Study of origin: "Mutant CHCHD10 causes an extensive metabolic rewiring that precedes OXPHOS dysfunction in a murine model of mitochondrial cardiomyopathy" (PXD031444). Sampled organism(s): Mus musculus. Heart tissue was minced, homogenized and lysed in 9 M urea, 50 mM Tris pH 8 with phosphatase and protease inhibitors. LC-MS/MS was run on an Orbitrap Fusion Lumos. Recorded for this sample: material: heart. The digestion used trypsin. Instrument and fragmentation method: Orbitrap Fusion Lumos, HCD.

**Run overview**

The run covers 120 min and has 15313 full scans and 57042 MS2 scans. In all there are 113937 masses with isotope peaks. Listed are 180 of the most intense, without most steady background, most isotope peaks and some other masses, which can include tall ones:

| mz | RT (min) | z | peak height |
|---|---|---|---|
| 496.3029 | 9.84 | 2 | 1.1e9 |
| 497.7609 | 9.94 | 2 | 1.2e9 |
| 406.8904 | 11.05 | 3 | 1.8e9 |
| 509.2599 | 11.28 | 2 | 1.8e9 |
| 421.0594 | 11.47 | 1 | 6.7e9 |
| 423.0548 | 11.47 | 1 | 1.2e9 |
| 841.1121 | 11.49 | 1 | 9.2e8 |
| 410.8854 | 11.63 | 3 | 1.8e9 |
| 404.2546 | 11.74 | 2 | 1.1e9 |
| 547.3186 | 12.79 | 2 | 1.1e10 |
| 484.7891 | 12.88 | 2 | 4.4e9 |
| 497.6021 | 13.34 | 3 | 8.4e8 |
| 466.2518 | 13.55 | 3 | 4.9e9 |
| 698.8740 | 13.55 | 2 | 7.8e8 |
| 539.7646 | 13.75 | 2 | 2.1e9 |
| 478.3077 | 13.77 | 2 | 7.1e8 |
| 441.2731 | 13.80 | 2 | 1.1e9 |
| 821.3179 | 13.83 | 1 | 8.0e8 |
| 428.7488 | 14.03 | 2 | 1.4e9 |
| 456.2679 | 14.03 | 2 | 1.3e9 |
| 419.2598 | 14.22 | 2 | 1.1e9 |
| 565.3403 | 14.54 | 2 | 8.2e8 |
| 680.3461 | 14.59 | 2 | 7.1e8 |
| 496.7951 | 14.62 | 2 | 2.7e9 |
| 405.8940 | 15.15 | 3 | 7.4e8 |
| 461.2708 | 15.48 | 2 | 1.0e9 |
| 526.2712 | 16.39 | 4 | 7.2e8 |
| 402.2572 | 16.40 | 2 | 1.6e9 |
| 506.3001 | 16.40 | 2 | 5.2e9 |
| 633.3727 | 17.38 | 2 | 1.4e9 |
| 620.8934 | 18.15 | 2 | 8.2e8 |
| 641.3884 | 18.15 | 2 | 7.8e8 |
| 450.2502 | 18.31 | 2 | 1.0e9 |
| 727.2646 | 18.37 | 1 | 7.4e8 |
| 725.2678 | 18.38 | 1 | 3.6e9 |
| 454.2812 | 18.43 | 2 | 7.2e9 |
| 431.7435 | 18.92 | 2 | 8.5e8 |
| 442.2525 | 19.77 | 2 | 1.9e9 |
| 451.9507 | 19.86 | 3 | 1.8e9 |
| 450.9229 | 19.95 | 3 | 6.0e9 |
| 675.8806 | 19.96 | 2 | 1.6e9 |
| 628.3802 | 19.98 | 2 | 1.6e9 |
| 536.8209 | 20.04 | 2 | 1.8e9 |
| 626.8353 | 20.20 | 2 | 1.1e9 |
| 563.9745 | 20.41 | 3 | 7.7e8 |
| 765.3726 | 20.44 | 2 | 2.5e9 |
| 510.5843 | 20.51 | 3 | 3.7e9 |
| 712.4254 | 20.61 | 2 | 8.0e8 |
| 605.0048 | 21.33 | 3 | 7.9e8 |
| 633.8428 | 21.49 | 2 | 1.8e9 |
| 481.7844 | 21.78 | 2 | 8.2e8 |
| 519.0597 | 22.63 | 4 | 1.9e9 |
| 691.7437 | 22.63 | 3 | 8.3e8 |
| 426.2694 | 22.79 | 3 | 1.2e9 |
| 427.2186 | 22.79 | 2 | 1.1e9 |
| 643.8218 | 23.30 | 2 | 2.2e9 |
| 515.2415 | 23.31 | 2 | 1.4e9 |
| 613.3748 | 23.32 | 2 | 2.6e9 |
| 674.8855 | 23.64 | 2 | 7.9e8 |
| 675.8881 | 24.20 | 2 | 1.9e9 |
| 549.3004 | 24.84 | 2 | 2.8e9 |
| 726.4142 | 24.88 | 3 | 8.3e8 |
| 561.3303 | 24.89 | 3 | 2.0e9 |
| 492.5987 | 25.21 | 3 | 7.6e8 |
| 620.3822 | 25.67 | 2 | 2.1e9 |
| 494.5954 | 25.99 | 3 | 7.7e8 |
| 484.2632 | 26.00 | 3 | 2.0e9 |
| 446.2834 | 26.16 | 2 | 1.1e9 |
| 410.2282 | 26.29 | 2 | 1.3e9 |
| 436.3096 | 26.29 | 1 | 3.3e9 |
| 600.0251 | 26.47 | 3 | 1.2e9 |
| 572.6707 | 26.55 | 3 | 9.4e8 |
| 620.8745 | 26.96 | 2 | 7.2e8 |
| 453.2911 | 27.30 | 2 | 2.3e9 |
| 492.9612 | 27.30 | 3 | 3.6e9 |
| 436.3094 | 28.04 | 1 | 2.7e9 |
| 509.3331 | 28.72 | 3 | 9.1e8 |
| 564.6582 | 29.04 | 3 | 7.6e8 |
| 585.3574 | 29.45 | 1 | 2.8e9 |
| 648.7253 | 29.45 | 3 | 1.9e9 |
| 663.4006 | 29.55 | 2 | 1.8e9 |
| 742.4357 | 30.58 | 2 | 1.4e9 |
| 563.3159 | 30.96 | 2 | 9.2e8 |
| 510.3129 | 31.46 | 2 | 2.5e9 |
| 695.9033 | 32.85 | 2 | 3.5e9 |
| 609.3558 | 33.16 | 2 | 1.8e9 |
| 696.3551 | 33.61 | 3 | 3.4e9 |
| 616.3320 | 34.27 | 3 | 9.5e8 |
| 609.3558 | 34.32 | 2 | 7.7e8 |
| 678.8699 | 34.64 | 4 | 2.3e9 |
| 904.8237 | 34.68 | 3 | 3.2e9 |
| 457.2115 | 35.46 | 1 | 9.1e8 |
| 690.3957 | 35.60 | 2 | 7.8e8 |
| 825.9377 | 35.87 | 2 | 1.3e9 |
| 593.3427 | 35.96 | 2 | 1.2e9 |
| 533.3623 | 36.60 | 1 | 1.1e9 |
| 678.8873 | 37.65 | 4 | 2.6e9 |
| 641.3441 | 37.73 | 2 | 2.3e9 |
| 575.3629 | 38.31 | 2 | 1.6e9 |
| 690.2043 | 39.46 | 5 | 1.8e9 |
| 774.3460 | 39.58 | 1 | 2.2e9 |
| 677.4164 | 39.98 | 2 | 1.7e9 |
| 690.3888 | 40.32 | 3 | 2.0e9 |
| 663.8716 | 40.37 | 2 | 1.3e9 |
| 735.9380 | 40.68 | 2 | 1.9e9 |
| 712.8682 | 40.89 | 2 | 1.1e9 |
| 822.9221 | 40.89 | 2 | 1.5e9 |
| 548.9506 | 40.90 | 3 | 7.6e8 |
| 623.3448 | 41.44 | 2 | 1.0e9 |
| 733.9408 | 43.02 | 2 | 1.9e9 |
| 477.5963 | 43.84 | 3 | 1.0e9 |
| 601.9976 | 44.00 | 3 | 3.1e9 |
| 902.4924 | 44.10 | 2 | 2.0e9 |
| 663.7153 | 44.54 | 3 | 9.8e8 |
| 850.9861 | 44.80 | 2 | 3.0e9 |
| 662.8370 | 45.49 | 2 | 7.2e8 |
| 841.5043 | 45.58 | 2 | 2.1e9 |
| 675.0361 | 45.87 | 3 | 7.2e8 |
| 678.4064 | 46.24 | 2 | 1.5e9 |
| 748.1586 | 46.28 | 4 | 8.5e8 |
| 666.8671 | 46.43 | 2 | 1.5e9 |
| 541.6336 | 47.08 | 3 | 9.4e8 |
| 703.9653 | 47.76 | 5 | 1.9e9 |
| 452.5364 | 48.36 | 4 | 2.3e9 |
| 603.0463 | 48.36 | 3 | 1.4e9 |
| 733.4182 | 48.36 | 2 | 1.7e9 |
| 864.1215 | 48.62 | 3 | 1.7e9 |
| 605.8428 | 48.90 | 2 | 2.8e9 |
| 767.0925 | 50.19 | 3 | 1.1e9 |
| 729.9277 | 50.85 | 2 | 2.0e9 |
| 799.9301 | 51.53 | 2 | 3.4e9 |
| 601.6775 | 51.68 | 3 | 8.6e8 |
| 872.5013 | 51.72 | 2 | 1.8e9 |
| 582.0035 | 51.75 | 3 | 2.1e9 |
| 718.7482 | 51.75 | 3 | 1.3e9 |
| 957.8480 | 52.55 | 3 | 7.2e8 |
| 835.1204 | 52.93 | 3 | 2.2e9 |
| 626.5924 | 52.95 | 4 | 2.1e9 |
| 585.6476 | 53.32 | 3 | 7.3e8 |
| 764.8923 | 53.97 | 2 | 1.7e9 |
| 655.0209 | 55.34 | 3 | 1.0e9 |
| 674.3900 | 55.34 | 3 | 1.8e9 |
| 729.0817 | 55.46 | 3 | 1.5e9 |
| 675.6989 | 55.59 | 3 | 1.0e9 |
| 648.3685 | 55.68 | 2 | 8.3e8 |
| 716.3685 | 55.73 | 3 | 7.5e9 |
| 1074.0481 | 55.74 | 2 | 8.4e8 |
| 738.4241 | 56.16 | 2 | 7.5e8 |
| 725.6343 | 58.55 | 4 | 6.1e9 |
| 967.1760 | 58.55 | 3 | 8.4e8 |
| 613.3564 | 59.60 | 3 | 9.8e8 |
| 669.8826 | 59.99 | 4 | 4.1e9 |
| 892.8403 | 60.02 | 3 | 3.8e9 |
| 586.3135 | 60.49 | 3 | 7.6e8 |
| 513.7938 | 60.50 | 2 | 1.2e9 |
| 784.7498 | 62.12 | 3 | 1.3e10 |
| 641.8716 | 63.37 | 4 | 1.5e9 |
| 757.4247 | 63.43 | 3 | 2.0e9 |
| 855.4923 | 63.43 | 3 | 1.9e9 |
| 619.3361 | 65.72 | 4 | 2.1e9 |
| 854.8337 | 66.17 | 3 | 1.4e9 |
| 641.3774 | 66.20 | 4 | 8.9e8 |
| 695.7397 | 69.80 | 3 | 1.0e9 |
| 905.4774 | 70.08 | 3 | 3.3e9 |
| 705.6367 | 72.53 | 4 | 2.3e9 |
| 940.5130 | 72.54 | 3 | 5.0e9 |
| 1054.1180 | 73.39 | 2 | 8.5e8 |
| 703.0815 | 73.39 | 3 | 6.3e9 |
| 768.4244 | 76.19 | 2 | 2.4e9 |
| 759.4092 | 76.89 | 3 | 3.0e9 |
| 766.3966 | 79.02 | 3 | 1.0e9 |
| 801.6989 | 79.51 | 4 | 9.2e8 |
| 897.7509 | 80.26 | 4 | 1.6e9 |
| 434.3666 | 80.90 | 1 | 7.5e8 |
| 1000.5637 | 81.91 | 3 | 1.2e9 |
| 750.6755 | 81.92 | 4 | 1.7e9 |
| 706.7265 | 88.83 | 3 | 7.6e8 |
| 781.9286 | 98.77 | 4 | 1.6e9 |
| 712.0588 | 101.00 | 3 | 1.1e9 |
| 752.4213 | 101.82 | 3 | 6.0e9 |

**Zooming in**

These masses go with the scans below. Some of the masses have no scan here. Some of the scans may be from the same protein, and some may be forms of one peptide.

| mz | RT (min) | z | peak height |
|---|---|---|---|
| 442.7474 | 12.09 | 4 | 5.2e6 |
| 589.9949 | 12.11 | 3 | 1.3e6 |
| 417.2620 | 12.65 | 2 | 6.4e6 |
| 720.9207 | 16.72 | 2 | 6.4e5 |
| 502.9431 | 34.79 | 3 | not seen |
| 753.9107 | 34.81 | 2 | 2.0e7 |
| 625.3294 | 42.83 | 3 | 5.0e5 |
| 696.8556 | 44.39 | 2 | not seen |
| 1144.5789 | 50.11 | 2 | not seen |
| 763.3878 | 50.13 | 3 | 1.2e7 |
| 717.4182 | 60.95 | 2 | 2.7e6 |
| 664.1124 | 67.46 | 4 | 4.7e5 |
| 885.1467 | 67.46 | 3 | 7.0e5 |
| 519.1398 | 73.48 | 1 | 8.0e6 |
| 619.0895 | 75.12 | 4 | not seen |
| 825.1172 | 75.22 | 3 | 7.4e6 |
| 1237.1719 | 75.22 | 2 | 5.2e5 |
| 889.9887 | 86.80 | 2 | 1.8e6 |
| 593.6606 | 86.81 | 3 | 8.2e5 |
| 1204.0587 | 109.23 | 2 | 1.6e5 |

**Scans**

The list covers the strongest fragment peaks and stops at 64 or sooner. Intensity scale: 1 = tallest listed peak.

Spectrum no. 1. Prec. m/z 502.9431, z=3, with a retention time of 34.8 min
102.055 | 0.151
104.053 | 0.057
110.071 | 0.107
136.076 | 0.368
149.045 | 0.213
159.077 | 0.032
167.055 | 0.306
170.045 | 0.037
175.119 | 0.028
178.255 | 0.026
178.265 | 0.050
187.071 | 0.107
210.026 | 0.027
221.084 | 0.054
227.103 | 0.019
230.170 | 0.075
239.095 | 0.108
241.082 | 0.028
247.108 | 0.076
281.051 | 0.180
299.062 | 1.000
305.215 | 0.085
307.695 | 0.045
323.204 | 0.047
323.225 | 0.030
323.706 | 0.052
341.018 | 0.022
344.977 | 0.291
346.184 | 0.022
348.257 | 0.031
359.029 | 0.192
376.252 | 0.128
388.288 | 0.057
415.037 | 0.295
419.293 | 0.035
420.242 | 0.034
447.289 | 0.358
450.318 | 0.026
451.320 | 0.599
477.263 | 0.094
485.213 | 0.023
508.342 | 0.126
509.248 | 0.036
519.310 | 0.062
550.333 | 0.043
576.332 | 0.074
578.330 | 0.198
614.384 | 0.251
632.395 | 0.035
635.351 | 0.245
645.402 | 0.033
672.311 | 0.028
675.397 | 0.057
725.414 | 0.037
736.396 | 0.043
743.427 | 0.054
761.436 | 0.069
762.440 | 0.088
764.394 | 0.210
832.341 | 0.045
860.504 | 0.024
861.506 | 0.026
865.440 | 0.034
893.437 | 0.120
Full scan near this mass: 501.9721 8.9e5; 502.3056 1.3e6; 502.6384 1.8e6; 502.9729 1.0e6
Ranked matches: {"(tmtpro)-AAMGEEYK(tmtpro)": 0.99}
Fragment assignments: 102.055 Imm-E, 104.053 Imm-M, 136.076 Imm-Y, 305.215 cleaved tag, 307.695 y2^2, 348.257 a1, 376.252 b1, 419.293 a2, 447.289 b2, 451.320 y1, 550.333 a3, 578.330 b3, 614.384 y2, 635.351 b4, 725.414 y3-H2O, 736.396 a5, 743.427 y3, 764.394 b5, 865.440 a6, 893.437 b6

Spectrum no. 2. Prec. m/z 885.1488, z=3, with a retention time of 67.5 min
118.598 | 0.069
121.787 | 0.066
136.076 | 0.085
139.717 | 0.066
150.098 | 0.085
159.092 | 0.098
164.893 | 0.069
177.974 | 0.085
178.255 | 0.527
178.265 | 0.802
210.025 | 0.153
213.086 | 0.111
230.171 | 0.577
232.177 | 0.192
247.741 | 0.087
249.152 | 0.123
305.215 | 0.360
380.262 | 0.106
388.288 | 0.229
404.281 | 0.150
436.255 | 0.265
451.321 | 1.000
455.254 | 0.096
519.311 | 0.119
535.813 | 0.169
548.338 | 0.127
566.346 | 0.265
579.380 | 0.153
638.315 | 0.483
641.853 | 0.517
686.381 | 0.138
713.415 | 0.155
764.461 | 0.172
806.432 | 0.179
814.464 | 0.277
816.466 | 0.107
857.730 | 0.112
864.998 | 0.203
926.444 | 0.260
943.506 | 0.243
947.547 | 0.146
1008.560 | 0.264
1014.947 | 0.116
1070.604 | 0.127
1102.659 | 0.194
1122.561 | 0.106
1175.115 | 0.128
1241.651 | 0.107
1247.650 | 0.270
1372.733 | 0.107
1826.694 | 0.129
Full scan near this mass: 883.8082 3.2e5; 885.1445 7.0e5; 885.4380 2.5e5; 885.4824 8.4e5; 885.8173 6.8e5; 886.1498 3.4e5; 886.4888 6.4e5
Ranked matches: {"(tmtpro)-MSDK(tmtpro)PDLSEVETFDK(tmtpro)": 0.99}
Fragment assignments: 305.215 cleaved tag, 436.255 b1, 451.321 y1, 535.813 b4^2, 548.338 y2-H2O, 566.346 y2, 638.315 b3, 641.853 b6^2, 713.415 y3, 806.432 b9^2, 814.464 y4, 943.506 y5, 1008.560 y12^2

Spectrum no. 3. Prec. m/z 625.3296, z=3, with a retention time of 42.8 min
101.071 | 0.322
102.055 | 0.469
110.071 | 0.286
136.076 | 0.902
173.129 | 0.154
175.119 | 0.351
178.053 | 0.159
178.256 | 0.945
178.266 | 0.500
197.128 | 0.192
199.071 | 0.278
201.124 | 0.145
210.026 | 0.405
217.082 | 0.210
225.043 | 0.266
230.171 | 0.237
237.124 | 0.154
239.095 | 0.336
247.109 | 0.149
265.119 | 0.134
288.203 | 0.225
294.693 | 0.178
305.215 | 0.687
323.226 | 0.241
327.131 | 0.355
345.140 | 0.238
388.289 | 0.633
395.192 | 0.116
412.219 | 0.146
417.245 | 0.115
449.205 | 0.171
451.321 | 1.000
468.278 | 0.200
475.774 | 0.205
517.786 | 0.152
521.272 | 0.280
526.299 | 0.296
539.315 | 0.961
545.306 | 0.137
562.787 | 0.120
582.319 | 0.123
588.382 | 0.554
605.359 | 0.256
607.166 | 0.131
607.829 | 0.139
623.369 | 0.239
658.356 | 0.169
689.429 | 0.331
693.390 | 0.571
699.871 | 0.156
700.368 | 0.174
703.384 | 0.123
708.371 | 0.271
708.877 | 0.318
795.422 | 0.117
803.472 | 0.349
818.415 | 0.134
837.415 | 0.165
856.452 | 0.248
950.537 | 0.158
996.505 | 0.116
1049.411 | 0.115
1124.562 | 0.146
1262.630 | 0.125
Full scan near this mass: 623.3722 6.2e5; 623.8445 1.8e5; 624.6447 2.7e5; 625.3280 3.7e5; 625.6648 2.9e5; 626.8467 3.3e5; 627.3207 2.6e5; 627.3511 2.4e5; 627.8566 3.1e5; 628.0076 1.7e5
Ranked matches: {"GAESITTYTFNTHK(tmtpro)": 0.99}
Fragment assignments: 101.071 a2, 102.055 Imm-E, 110.071 Imm-H, 136.076 Imm-Y, 294.693 y2^2, 305.215 cleaved tag, 327.131 b4-H2O, 345.140 b4, 451.321 y1, 475.774 y5^2, 517.786 y6-NH3^2, 526.299 y6^2, 588.382 y2, 607.829 y7^2, 658.356 y8^2, 689.429 y3, 699.871 y9-H2O^2, 700.368 y9-NH3^2, 708.877 y9^2, 803.472 y4, 950.537 y5

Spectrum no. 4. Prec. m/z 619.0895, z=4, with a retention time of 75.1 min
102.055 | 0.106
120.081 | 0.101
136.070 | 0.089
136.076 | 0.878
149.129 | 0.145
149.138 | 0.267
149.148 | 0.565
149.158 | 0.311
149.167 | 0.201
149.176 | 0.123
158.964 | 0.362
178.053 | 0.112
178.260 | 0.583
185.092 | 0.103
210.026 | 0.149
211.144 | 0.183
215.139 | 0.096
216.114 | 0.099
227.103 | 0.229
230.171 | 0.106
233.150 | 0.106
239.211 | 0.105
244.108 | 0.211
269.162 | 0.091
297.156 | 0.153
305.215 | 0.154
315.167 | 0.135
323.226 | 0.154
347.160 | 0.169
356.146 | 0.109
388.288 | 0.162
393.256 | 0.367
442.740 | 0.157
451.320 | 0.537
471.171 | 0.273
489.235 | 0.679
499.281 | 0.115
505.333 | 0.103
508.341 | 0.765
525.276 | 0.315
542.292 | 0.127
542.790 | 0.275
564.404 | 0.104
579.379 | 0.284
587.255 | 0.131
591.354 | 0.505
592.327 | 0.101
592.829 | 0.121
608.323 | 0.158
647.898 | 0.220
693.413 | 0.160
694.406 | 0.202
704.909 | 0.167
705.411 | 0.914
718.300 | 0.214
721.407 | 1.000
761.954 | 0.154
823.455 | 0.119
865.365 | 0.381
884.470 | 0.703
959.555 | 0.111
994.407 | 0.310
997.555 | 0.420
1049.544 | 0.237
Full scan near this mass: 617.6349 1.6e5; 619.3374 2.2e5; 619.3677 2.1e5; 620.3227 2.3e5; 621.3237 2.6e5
Ranked matches: {"(tmtpro)-ESSIYLIGGSIPEEDAGK(tmtpro)": 0.99}
Fragment assignments: 102.055 Imm-E, 136.076 Imm-Y, 305.215 cleaved tag, 315.167 IGGS internal, 356.146 PEE internal, 451.320 y1, 471.171 PEED internal, 508.341 y2, 525.276 y7^2, 579.379 y3, 608.323 b3, 693.413 a4, 694.406 y4, 721.407 b4, 823.455 y5, 884.470 b5, 997.555 b6, 1049.544 y7

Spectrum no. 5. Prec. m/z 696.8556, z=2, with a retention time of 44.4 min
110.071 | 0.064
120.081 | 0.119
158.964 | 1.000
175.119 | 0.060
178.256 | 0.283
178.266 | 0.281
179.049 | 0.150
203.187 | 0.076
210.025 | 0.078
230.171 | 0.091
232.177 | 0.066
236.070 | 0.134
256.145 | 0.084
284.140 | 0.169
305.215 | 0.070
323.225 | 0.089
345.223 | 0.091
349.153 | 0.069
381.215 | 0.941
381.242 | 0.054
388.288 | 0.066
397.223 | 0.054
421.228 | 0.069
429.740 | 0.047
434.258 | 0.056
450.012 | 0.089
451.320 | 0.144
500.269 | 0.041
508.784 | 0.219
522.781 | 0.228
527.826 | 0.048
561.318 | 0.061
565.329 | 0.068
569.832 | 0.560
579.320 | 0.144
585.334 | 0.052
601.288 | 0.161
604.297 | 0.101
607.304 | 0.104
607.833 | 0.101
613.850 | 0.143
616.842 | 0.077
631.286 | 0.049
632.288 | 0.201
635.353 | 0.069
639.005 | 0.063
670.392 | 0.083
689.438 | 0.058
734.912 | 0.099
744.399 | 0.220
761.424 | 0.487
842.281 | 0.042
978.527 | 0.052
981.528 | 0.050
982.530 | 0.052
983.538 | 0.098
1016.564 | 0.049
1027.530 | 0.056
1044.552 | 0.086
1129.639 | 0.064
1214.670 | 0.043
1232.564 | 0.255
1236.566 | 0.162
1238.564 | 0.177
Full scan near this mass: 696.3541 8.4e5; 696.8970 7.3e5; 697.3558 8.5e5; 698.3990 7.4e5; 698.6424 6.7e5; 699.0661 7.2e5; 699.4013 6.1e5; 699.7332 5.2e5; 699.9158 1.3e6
Ranked matches: {"(tmtpro)-NRADPWLGC(cam)": 0.95}
Fragment assignments: 179.049 y1, 236.070 y2, 305.215 cleaved tag, 349.153 y3, 381.215 b4^2, 397.223 PWL internal, 421.228 b5-NH3^2, 429.740 b5^2, 522.781 b6^2, 579.320 b7^2, 607.833 b8^2, 632.288 y5, 744.399 b4-NH3, 761.424 b4, 1016.564 a6, 1027.530 b6-NH3, 1044.552 b6, 1214.670 b8

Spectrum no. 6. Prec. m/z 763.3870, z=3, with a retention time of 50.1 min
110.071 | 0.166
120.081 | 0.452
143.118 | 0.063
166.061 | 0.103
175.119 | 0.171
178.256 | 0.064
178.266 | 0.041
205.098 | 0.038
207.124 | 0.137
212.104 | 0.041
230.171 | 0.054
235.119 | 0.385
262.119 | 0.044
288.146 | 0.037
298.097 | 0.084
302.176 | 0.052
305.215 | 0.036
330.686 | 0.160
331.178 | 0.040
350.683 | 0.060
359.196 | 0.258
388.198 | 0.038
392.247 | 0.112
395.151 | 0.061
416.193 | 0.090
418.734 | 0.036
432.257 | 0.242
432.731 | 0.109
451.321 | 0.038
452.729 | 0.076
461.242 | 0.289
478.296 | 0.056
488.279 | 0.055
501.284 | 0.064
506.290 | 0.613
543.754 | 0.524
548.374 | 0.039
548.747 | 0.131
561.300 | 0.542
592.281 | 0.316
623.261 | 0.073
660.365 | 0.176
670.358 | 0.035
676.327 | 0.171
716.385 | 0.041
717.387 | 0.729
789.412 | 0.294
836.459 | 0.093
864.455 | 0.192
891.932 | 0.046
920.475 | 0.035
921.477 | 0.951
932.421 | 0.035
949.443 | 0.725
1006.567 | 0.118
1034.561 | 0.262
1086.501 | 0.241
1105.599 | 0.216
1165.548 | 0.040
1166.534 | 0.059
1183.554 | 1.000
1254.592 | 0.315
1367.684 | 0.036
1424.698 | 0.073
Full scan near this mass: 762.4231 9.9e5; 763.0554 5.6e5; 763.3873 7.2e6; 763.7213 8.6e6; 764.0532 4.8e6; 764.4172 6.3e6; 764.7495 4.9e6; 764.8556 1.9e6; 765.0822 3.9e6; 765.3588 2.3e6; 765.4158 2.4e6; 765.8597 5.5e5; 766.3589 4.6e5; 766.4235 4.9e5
Ranked matches: {"(tmtpro)-SNPGGFGIAPHC(cam)LDEGTVR": 0.99}
Fragment assignments: 110.071 Imm-H, 120.081 Imm-F, 175.119 y1, 205.098 GF internal, 207.124 PH-CO internal, 212.104 NP internal, 235.119 PH internal, 262.119 GGF internal, 298.097 HC(cam) internal, 305.215 cleaved tag, 392.247 b1, 395.151 PHC(cam) internal, 416.193 PGGFG internal, 432.257 y4, 478.296 a2, 488.279 b2-H2O, 506.290 b2, 543.754 y9^2, 561.300 y5, 592.281 y10^2, 623.261 PHC(cam)LD internal, 660.365 b4, 670.358 b11^2, 676.327 y6, 717.387 b5, 789.412 y7, 836.459 a6, 864.455 b6, 891.932 y17^2, 921.477 b7, 932.421 y8-NH3, 949.443 y8, 1006.567 a8, 1034.561 b8, 1086.501 y9, 1105.599 b9, 1165.548 y10-H2O, 1166.534 y10-NH3, 1183.554 y10, 1254.592 y11, 1367.684 y12, 1424.698 y13

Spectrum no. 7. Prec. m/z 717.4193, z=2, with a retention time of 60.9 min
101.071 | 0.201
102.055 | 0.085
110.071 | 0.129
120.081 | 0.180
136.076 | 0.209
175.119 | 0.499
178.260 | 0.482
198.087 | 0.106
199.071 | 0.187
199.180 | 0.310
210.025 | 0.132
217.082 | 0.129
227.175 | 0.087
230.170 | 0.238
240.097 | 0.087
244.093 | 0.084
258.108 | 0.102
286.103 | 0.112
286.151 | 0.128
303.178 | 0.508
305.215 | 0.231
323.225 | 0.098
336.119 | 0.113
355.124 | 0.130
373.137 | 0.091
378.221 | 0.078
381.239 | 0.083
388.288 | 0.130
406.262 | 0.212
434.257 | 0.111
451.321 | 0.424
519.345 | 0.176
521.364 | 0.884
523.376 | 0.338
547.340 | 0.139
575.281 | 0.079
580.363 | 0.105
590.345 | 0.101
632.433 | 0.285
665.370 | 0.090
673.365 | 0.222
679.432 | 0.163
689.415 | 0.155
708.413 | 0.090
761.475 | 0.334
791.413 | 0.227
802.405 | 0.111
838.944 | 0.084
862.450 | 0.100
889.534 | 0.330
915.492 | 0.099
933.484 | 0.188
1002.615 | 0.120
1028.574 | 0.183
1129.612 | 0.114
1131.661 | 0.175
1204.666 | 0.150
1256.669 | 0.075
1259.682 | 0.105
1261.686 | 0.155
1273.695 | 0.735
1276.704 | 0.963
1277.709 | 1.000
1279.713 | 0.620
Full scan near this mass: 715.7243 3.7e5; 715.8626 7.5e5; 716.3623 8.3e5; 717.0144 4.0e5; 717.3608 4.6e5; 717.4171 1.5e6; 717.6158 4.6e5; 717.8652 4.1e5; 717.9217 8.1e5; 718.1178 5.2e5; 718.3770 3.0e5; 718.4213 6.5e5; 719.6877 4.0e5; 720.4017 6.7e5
Ranked matches: {"(tmtpro)-TLIEQIEQR": 0.99}
Fragment assignments: 101.071 Imm-Q, 102.055 Imm-E, 175.119 y1, 286.151 y2-NH3, 303.178 y2, 305.215 cleaved tag, 406.262 b1, 519.345 b2, 632.433 b3, 673.365 y5, 708.413 precursor-H2O^2, 761.475 b4, 802.405 y6, 889.534 b5, 915.492 y7, 1002.615 b6, 1028.574 y8, 1131.661 b7

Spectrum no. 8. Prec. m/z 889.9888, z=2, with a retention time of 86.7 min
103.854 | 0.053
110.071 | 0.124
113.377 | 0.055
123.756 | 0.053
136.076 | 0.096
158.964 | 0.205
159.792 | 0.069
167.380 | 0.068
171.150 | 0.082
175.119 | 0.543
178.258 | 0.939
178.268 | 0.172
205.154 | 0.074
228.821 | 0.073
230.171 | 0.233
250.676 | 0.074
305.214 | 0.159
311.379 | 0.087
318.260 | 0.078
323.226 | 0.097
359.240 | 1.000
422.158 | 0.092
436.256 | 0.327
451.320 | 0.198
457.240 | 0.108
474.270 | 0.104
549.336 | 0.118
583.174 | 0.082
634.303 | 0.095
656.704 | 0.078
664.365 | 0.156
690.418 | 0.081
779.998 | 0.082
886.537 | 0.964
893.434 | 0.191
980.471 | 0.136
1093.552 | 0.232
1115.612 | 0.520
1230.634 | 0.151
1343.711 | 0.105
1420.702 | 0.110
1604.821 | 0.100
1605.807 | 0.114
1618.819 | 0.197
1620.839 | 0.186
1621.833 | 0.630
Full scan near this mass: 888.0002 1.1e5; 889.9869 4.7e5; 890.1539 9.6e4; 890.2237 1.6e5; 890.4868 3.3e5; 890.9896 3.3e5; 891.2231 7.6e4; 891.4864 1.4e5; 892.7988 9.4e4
Ranked matches: {"(tmtpro)-MLDNDSILVDAIR": 0.99}
Fragment assignments: 175.119 y1, 305.214 cleaved tag, 359.240 y3, 436.256 b1, 457.240 y4-NH3, 474.270 y4, 549.336 b2, 664.365 b3, 886.537 y8, 893.434 b5, 980.471 b6, 1093.552 b7, 1115.612 y10, 1230.634 y11, 1343.711 y12

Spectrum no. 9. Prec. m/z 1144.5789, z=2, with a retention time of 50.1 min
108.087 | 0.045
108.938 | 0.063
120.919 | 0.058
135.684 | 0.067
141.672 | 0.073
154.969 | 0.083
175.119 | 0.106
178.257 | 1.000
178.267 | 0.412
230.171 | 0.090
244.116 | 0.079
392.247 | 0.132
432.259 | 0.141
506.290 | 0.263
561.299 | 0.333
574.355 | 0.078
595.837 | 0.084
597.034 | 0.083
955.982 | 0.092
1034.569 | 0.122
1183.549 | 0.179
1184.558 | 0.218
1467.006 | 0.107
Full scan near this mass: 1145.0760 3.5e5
Same neutral mass as scan 6, at another charge and at about the same time. Shared peaks include scan 6's b1, b2, b8, y1, y4, y5 and y10.
Ranked matches: {"(tmtpro)-SNPGGFGIAPHC(cam)LDEGTVR": 0.90}
Fragment assignments: 175.119 y1, 392.247 b1, 432.259 y4, 506.290 b2, 561.299 y5, 1034.569 b8, 1183.549 y10, 1184.558 y10+i

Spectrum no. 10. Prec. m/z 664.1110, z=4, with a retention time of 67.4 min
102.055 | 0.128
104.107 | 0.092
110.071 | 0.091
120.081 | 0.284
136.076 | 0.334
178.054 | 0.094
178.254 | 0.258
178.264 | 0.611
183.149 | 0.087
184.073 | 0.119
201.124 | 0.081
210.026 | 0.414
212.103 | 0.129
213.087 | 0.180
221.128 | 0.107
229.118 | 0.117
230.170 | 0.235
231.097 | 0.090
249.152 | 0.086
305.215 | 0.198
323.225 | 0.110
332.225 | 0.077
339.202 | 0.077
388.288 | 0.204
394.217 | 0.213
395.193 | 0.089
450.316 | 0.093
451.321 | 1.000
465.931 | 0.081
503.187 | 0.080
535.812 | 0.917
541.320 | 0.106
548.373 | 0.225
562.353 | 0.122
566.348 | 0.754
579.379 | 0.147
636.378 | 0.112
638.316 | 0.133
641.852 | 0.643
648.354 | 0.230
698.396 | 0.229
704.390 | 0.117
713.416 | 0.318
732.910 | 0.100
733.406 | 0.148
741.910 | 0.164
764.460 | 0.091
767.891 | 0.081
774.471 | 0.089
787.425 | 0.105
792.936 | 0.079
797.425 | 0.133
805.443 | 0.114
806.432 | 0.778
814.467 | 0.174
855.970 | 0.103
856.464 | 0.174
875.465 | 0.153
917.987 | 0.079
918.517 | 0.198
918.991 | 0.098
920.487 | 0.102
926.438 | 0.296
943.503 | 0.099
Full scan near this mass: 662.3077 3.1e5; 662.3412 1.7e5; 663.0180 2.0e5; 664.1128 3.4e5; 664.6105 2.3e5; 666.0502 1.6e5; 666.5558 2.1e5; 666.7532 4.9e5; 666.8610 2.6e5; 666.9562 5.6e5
Same neutral mass as scan 2, at another charge and at about the same time. Shared peaks include that scan's b4^2, b6^2, b9^2, y1, y2, y3, y4 and y5.
Ranked matches: {"(tmtpro)-MSDK(tmtpro)PDLSEVETFDK(tmtpro)": 0.99}
Fragment assignments: 102.055 Imm-E, 120.081 Imm-F, 201.124 LS internal, 213.087 PD internal, 229.118 DL internal, 231.097 ET internal, 305.215 cleaved tag, 451.321 y1, 535.812 b4^2, 566.348 y2, 638.316 b3, 641.852 b6^2, 698.396 b7^2, 713.416 y3, 732.910 b8-H2O^2, 733.406 b8-H2O^2+i, 741.910 b8^2, 806.432 b9^2, 814.467 y4, 855.970 b10^2, 856.464 b10^2+i, 920.487 b11^2, 943.503 y5

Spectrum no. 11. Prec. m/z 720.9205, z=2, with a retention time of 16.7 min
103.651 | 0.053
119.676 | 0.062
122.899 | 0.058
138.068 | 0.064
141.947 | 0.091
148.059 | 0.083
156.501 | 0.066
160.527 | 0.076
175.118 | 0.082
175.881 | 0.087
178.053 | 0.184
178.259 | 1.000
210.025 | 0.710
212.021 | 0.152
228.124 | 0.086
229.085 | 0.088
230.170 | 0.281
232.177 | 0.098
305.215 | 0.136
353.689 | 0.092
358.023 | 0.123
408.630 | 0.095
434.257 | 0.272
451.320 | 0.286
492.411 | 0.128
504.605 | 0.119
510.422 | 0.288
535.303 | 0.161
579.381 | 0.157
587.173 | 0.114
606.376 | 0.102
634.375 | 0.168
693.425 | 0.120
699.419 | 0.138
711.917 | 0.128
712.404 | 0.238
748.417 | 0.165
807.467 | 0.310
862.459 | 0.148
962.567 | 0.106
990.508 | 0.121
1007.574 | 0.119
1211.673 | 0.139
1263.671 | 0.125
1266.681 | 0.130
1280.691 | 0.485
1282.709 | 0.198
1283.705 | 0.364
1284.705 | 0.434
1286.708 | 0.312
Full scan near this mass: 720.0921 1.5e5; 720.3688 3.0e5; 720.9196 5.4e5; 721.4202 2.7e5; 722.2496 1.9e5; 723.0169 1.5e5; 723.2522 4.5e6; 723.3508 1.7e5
Ranked matches: {"(tmtpro)-ETVNNQK(tmtpro)": 0.99}
Fragment assignments: 305.215 cleaved tag, 434.257 b1, 451.320 y1, 535.303 b2, 579.381 y2, 606.376 a3, 634.375 b3, 693.425 y3, 711.917 precursor-H2O^2, 712.404 precursor-NH3^2, 748.417 b4, 807.467 y4, 862.459 b5, 990.508 b6, 1007.574 y6

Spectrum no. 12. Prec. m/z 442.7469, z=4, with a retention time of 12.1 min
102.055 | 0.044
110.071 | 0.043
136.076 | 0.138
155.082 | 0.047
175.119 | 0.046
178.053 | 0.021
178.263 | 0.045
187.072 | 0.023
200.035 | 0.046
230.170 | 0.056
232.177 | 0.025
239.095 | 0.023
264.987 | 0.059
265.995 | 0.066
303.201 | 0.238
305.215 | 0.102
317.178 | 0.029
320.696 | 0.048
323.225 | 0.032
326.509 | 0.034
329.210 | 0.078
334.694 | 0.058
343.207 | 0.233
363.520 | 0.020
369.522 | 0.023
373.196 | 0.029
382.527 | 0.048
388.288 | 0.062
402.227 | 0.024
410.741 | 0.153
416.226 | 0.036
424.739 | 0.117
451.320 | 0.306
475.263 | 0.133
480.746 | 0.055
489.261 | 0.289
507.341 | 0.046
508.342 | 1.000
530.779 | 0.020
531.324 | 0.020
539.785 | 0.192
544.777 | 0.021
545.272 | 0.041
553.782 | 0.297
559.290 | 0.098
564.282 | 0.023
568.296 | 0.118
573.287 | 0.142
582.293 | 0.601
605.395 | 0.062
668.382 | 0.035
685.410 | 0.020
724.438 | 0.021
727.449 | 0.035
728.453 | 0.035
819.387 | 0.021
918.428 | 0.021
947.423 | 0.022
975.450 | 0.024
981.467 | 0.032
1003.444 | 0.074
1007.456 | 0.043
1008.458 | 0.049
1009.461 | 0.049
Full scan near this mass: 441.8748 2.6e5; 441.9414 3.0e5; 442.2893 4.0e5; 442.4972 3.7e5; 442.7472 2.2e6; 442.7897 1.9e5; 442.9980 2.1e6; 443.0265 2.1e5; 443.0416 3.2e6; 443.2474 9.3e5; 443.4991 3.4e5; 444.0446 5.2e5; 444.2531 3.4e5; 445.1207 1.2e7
Ranked matches: {"(tmtpro)-RSHYEEGPGK(tmtpro)": 0.99}
Fragment assignments: 102.055 Imm-E, 110.071 Imm-H, 136.076 Imm-Y, 155.082 GP internal, 187.072 EG internal, 303.201 y3^2, 305.215 cleaved tag, 326.509 b5^3, 334.694 b3-NH3^2, 343.207 b3^2, 369.522 b6^3, 416.226 b4-NH3^2, 424.739 b4^2, 451.320 y1, 480.746 b5-NH3^2, 489.261 b5^2, 508.342 y2, 531.324 b2-NH3, 544.777 b6-H2O^2, 545.272 b6-NH3^2, 553.782 b6^2, 573.287 b7-H2O^2, 582.293 b7^2, 605.395 y3, 668.382 b3-NH3, 685.410 b3

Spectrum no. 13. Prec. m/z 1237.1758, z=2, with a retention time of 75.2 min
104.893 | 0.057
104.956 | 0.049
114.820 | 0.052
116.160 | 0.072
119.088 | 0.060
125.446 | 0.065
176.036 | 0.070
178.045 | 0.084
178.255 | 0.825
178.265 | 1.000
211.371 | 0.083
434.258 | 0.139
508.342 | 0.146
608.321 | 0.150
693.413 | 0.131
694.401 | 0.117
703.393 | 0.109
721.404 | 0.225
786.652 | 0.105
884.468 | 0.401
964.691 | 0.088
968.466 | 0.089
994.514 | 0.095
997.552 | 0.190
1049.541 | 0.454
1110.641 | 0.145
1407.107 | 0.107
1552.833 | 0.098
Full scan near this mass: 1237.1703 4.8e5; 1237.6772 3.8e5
Same neutral mass as scan 4, at another charge and at about the same time. Shared peaks include that scan's b3, b4, b5, b6, y2, y4 and y7.
Ranked matches: {"(tmtpro)-ESSIYLIGGSIPEEDAGK(tmtpro)": 0.99}
Fragment assignments: 434.258 b1, 508.342 y2, 608.321 b3, 693.413 a4, 694.401 y4, 703.393 b4-H2O, 721.404 b4, 884.468 b5, 997.552 b6, 1049.541 y7, 1110.641 b7

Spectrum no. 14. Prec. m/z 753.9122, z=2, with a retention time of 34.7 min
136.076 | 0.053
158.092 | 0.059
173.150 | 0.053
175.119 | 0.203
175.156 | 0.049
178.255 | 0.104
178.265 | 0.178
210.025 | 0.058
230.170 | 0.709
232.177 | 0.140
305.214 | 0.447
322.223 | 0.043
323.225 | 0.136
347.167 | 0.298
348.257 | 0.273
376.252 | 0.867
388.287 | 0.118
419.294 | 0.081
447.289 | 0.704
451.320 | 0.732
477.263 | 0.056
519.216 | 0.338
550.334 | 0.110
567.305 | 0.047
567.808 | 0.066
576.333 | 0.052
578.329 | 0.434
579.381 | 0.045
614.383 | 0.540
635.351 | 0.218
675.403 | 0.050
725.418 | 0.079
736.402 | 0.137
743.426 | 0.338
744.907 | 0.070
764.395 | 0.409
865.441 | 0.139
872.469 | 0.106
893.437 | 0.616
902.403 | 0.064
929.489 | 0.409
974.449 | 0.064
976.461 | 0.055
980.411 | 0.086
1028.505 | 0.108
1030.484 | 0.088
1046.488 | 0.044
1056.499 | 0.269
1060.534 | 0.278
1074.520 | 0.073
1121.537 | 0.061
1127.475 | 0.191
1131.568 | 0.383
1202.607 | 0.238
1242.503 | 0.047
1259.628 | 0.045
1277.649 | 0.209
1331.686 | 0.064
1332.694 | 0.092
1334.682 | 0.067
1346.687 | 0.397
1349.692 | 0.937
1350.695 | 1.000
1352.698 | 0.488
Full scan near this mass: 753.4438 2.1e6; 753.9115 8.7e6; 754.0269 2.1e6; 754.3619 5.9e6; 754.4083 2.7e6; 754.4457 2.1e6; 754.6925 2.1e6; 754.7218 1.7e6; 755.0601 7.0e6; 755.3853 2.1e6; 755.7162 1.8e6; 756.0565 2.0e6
Same neutral mass as scan 1, in a different charge state and at about the same time. The peaks in common include that scan's b2, b3, b4, b5, b6, y1, y2 and y3.
Ranked matches: {"(tmtpro)-AAMGEEYK(tmtpro)": 0.99}
Fragment assignments: 136.076 Imm-Y, 305.214 cleaved tag, 348.257 a1, 376.252 b1, 419.294 a2, 447.289 b2, 451.320 y1, 550.334 a3, 578.329 b3, 614.383 y2, 635.351 b4, 725.418 y3-H2O, 736.402 a5, 743.426 y3, 744.907 precursor-H2O^2, 764.395 b5, 865.441 a6, 872.469 y4, 893.437 b6, 929.489 y5, 1028.505 a7, 1056.499 b7, 1060.534 y6, 1131.568 y7

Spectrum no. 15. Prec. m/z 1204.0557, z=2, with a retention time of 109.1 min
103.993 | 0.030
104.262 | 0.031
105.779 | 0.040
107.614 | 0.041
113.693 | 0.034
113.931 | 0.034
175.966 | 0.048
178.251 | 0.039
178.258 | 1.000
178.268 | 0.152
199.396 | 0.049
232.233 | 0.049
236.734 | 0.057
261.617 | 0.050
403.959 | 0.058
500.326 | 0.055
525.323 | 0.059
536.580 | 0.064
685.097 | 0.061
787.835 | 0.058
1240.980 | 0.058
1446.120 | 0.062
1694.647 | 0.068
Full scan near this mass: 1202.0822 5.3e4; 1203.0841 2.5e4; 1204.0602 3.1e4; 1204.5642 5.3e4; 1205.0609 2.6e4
Ranked matches: none found

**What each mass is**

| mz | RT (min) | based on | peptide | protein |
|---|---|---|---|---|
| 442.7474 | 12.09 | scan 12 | (tmtpro)-RSHYEEGPGK(tmtpro) | Cox7c |
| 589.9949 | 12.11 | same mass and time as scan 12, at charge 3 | (tmtpro)-RSHYEEGPGK(tmtpro) | Cox7c |
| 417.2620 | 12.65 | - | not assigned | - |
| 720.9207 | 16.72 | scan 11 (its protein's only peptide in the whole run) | (tmtpro)-ETVNNQK(tmtpro) | Pak3 (rests on one peptide) |
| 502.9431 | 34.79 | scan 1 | (tmtpro)-AAMGEEYK(tmtpro) | Wars1 |
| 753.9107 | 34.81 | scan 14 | (tmtpro)-AAMGEEYK(tmtpro) | Wars1 |
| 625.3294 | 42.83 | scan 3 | GAESITTYTFNTHK(tmtpro) | Cenpv |
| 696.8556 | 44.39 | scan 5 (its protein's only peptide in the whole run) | (tmtpro)-NRADPWLGC(cam) | Mrps21 (rests on one peptide) |
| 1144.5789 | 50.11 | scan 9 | (tmtpro)-SNPGGFGIAPHC(cam)LDEGTVR | Cenpv |
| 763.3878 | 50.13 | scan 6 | (tmtpro)-SNPGGFGIAPHC(cam)LDEGTVR | Cenpv |
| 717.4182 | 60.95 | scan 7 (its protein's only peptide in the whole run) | (tmtpro)-TLIEQIEQR | Cog3 (rests on one peptide) |
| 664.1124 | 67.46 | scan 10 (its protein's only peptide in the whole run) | (tmtpro)-MSDK(tmtpro)PDLSEVETFDK(tmtpro) | Tmsb15l (rests on one peptide) |
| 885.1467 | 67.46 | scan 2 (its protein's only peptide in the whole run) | (tmtpro)-MSDK(tmtpro)PDLSEVETFDK(tmtpro) | Tmsb15l (rests on one peptide) |
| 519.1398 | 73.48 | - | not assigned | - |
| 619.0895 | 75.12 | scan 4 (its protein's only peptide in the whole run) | (tmtpro)-ESSIYLIGGSIPEEDAGK(tmtpro) | Nit2 (rests on one peptide) |
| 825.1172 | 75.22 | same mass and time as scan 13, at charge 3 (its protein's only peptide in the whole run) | (tmtpro)-ESSIYLIGGSIPEEDAGK(tmtpro) | Nit2 (rests on one peptide) |
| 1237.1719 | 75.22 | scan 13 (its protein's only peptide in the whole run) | (tmtpro)-ESSIYLIGGSIPEEDAGK(tmtpro) | Nit2 (rests on one peptide) |
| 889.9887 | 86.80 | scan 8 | (tmtpro)-MLDNDSILVDAIR | Cnot3 |
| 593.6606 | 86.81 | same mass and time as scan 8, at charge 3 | (tmtpro)-MLDNDSILVDAIR | Cnot3 |
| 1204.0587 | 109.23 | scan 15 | not assigned | - |

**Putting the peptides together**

- Scans 3, 6 and 9: 2 peptides of Centromere protein V (Cenpv, Q9CXS4). These scans cover residues 174-187 and 206-224 of its 252 residues.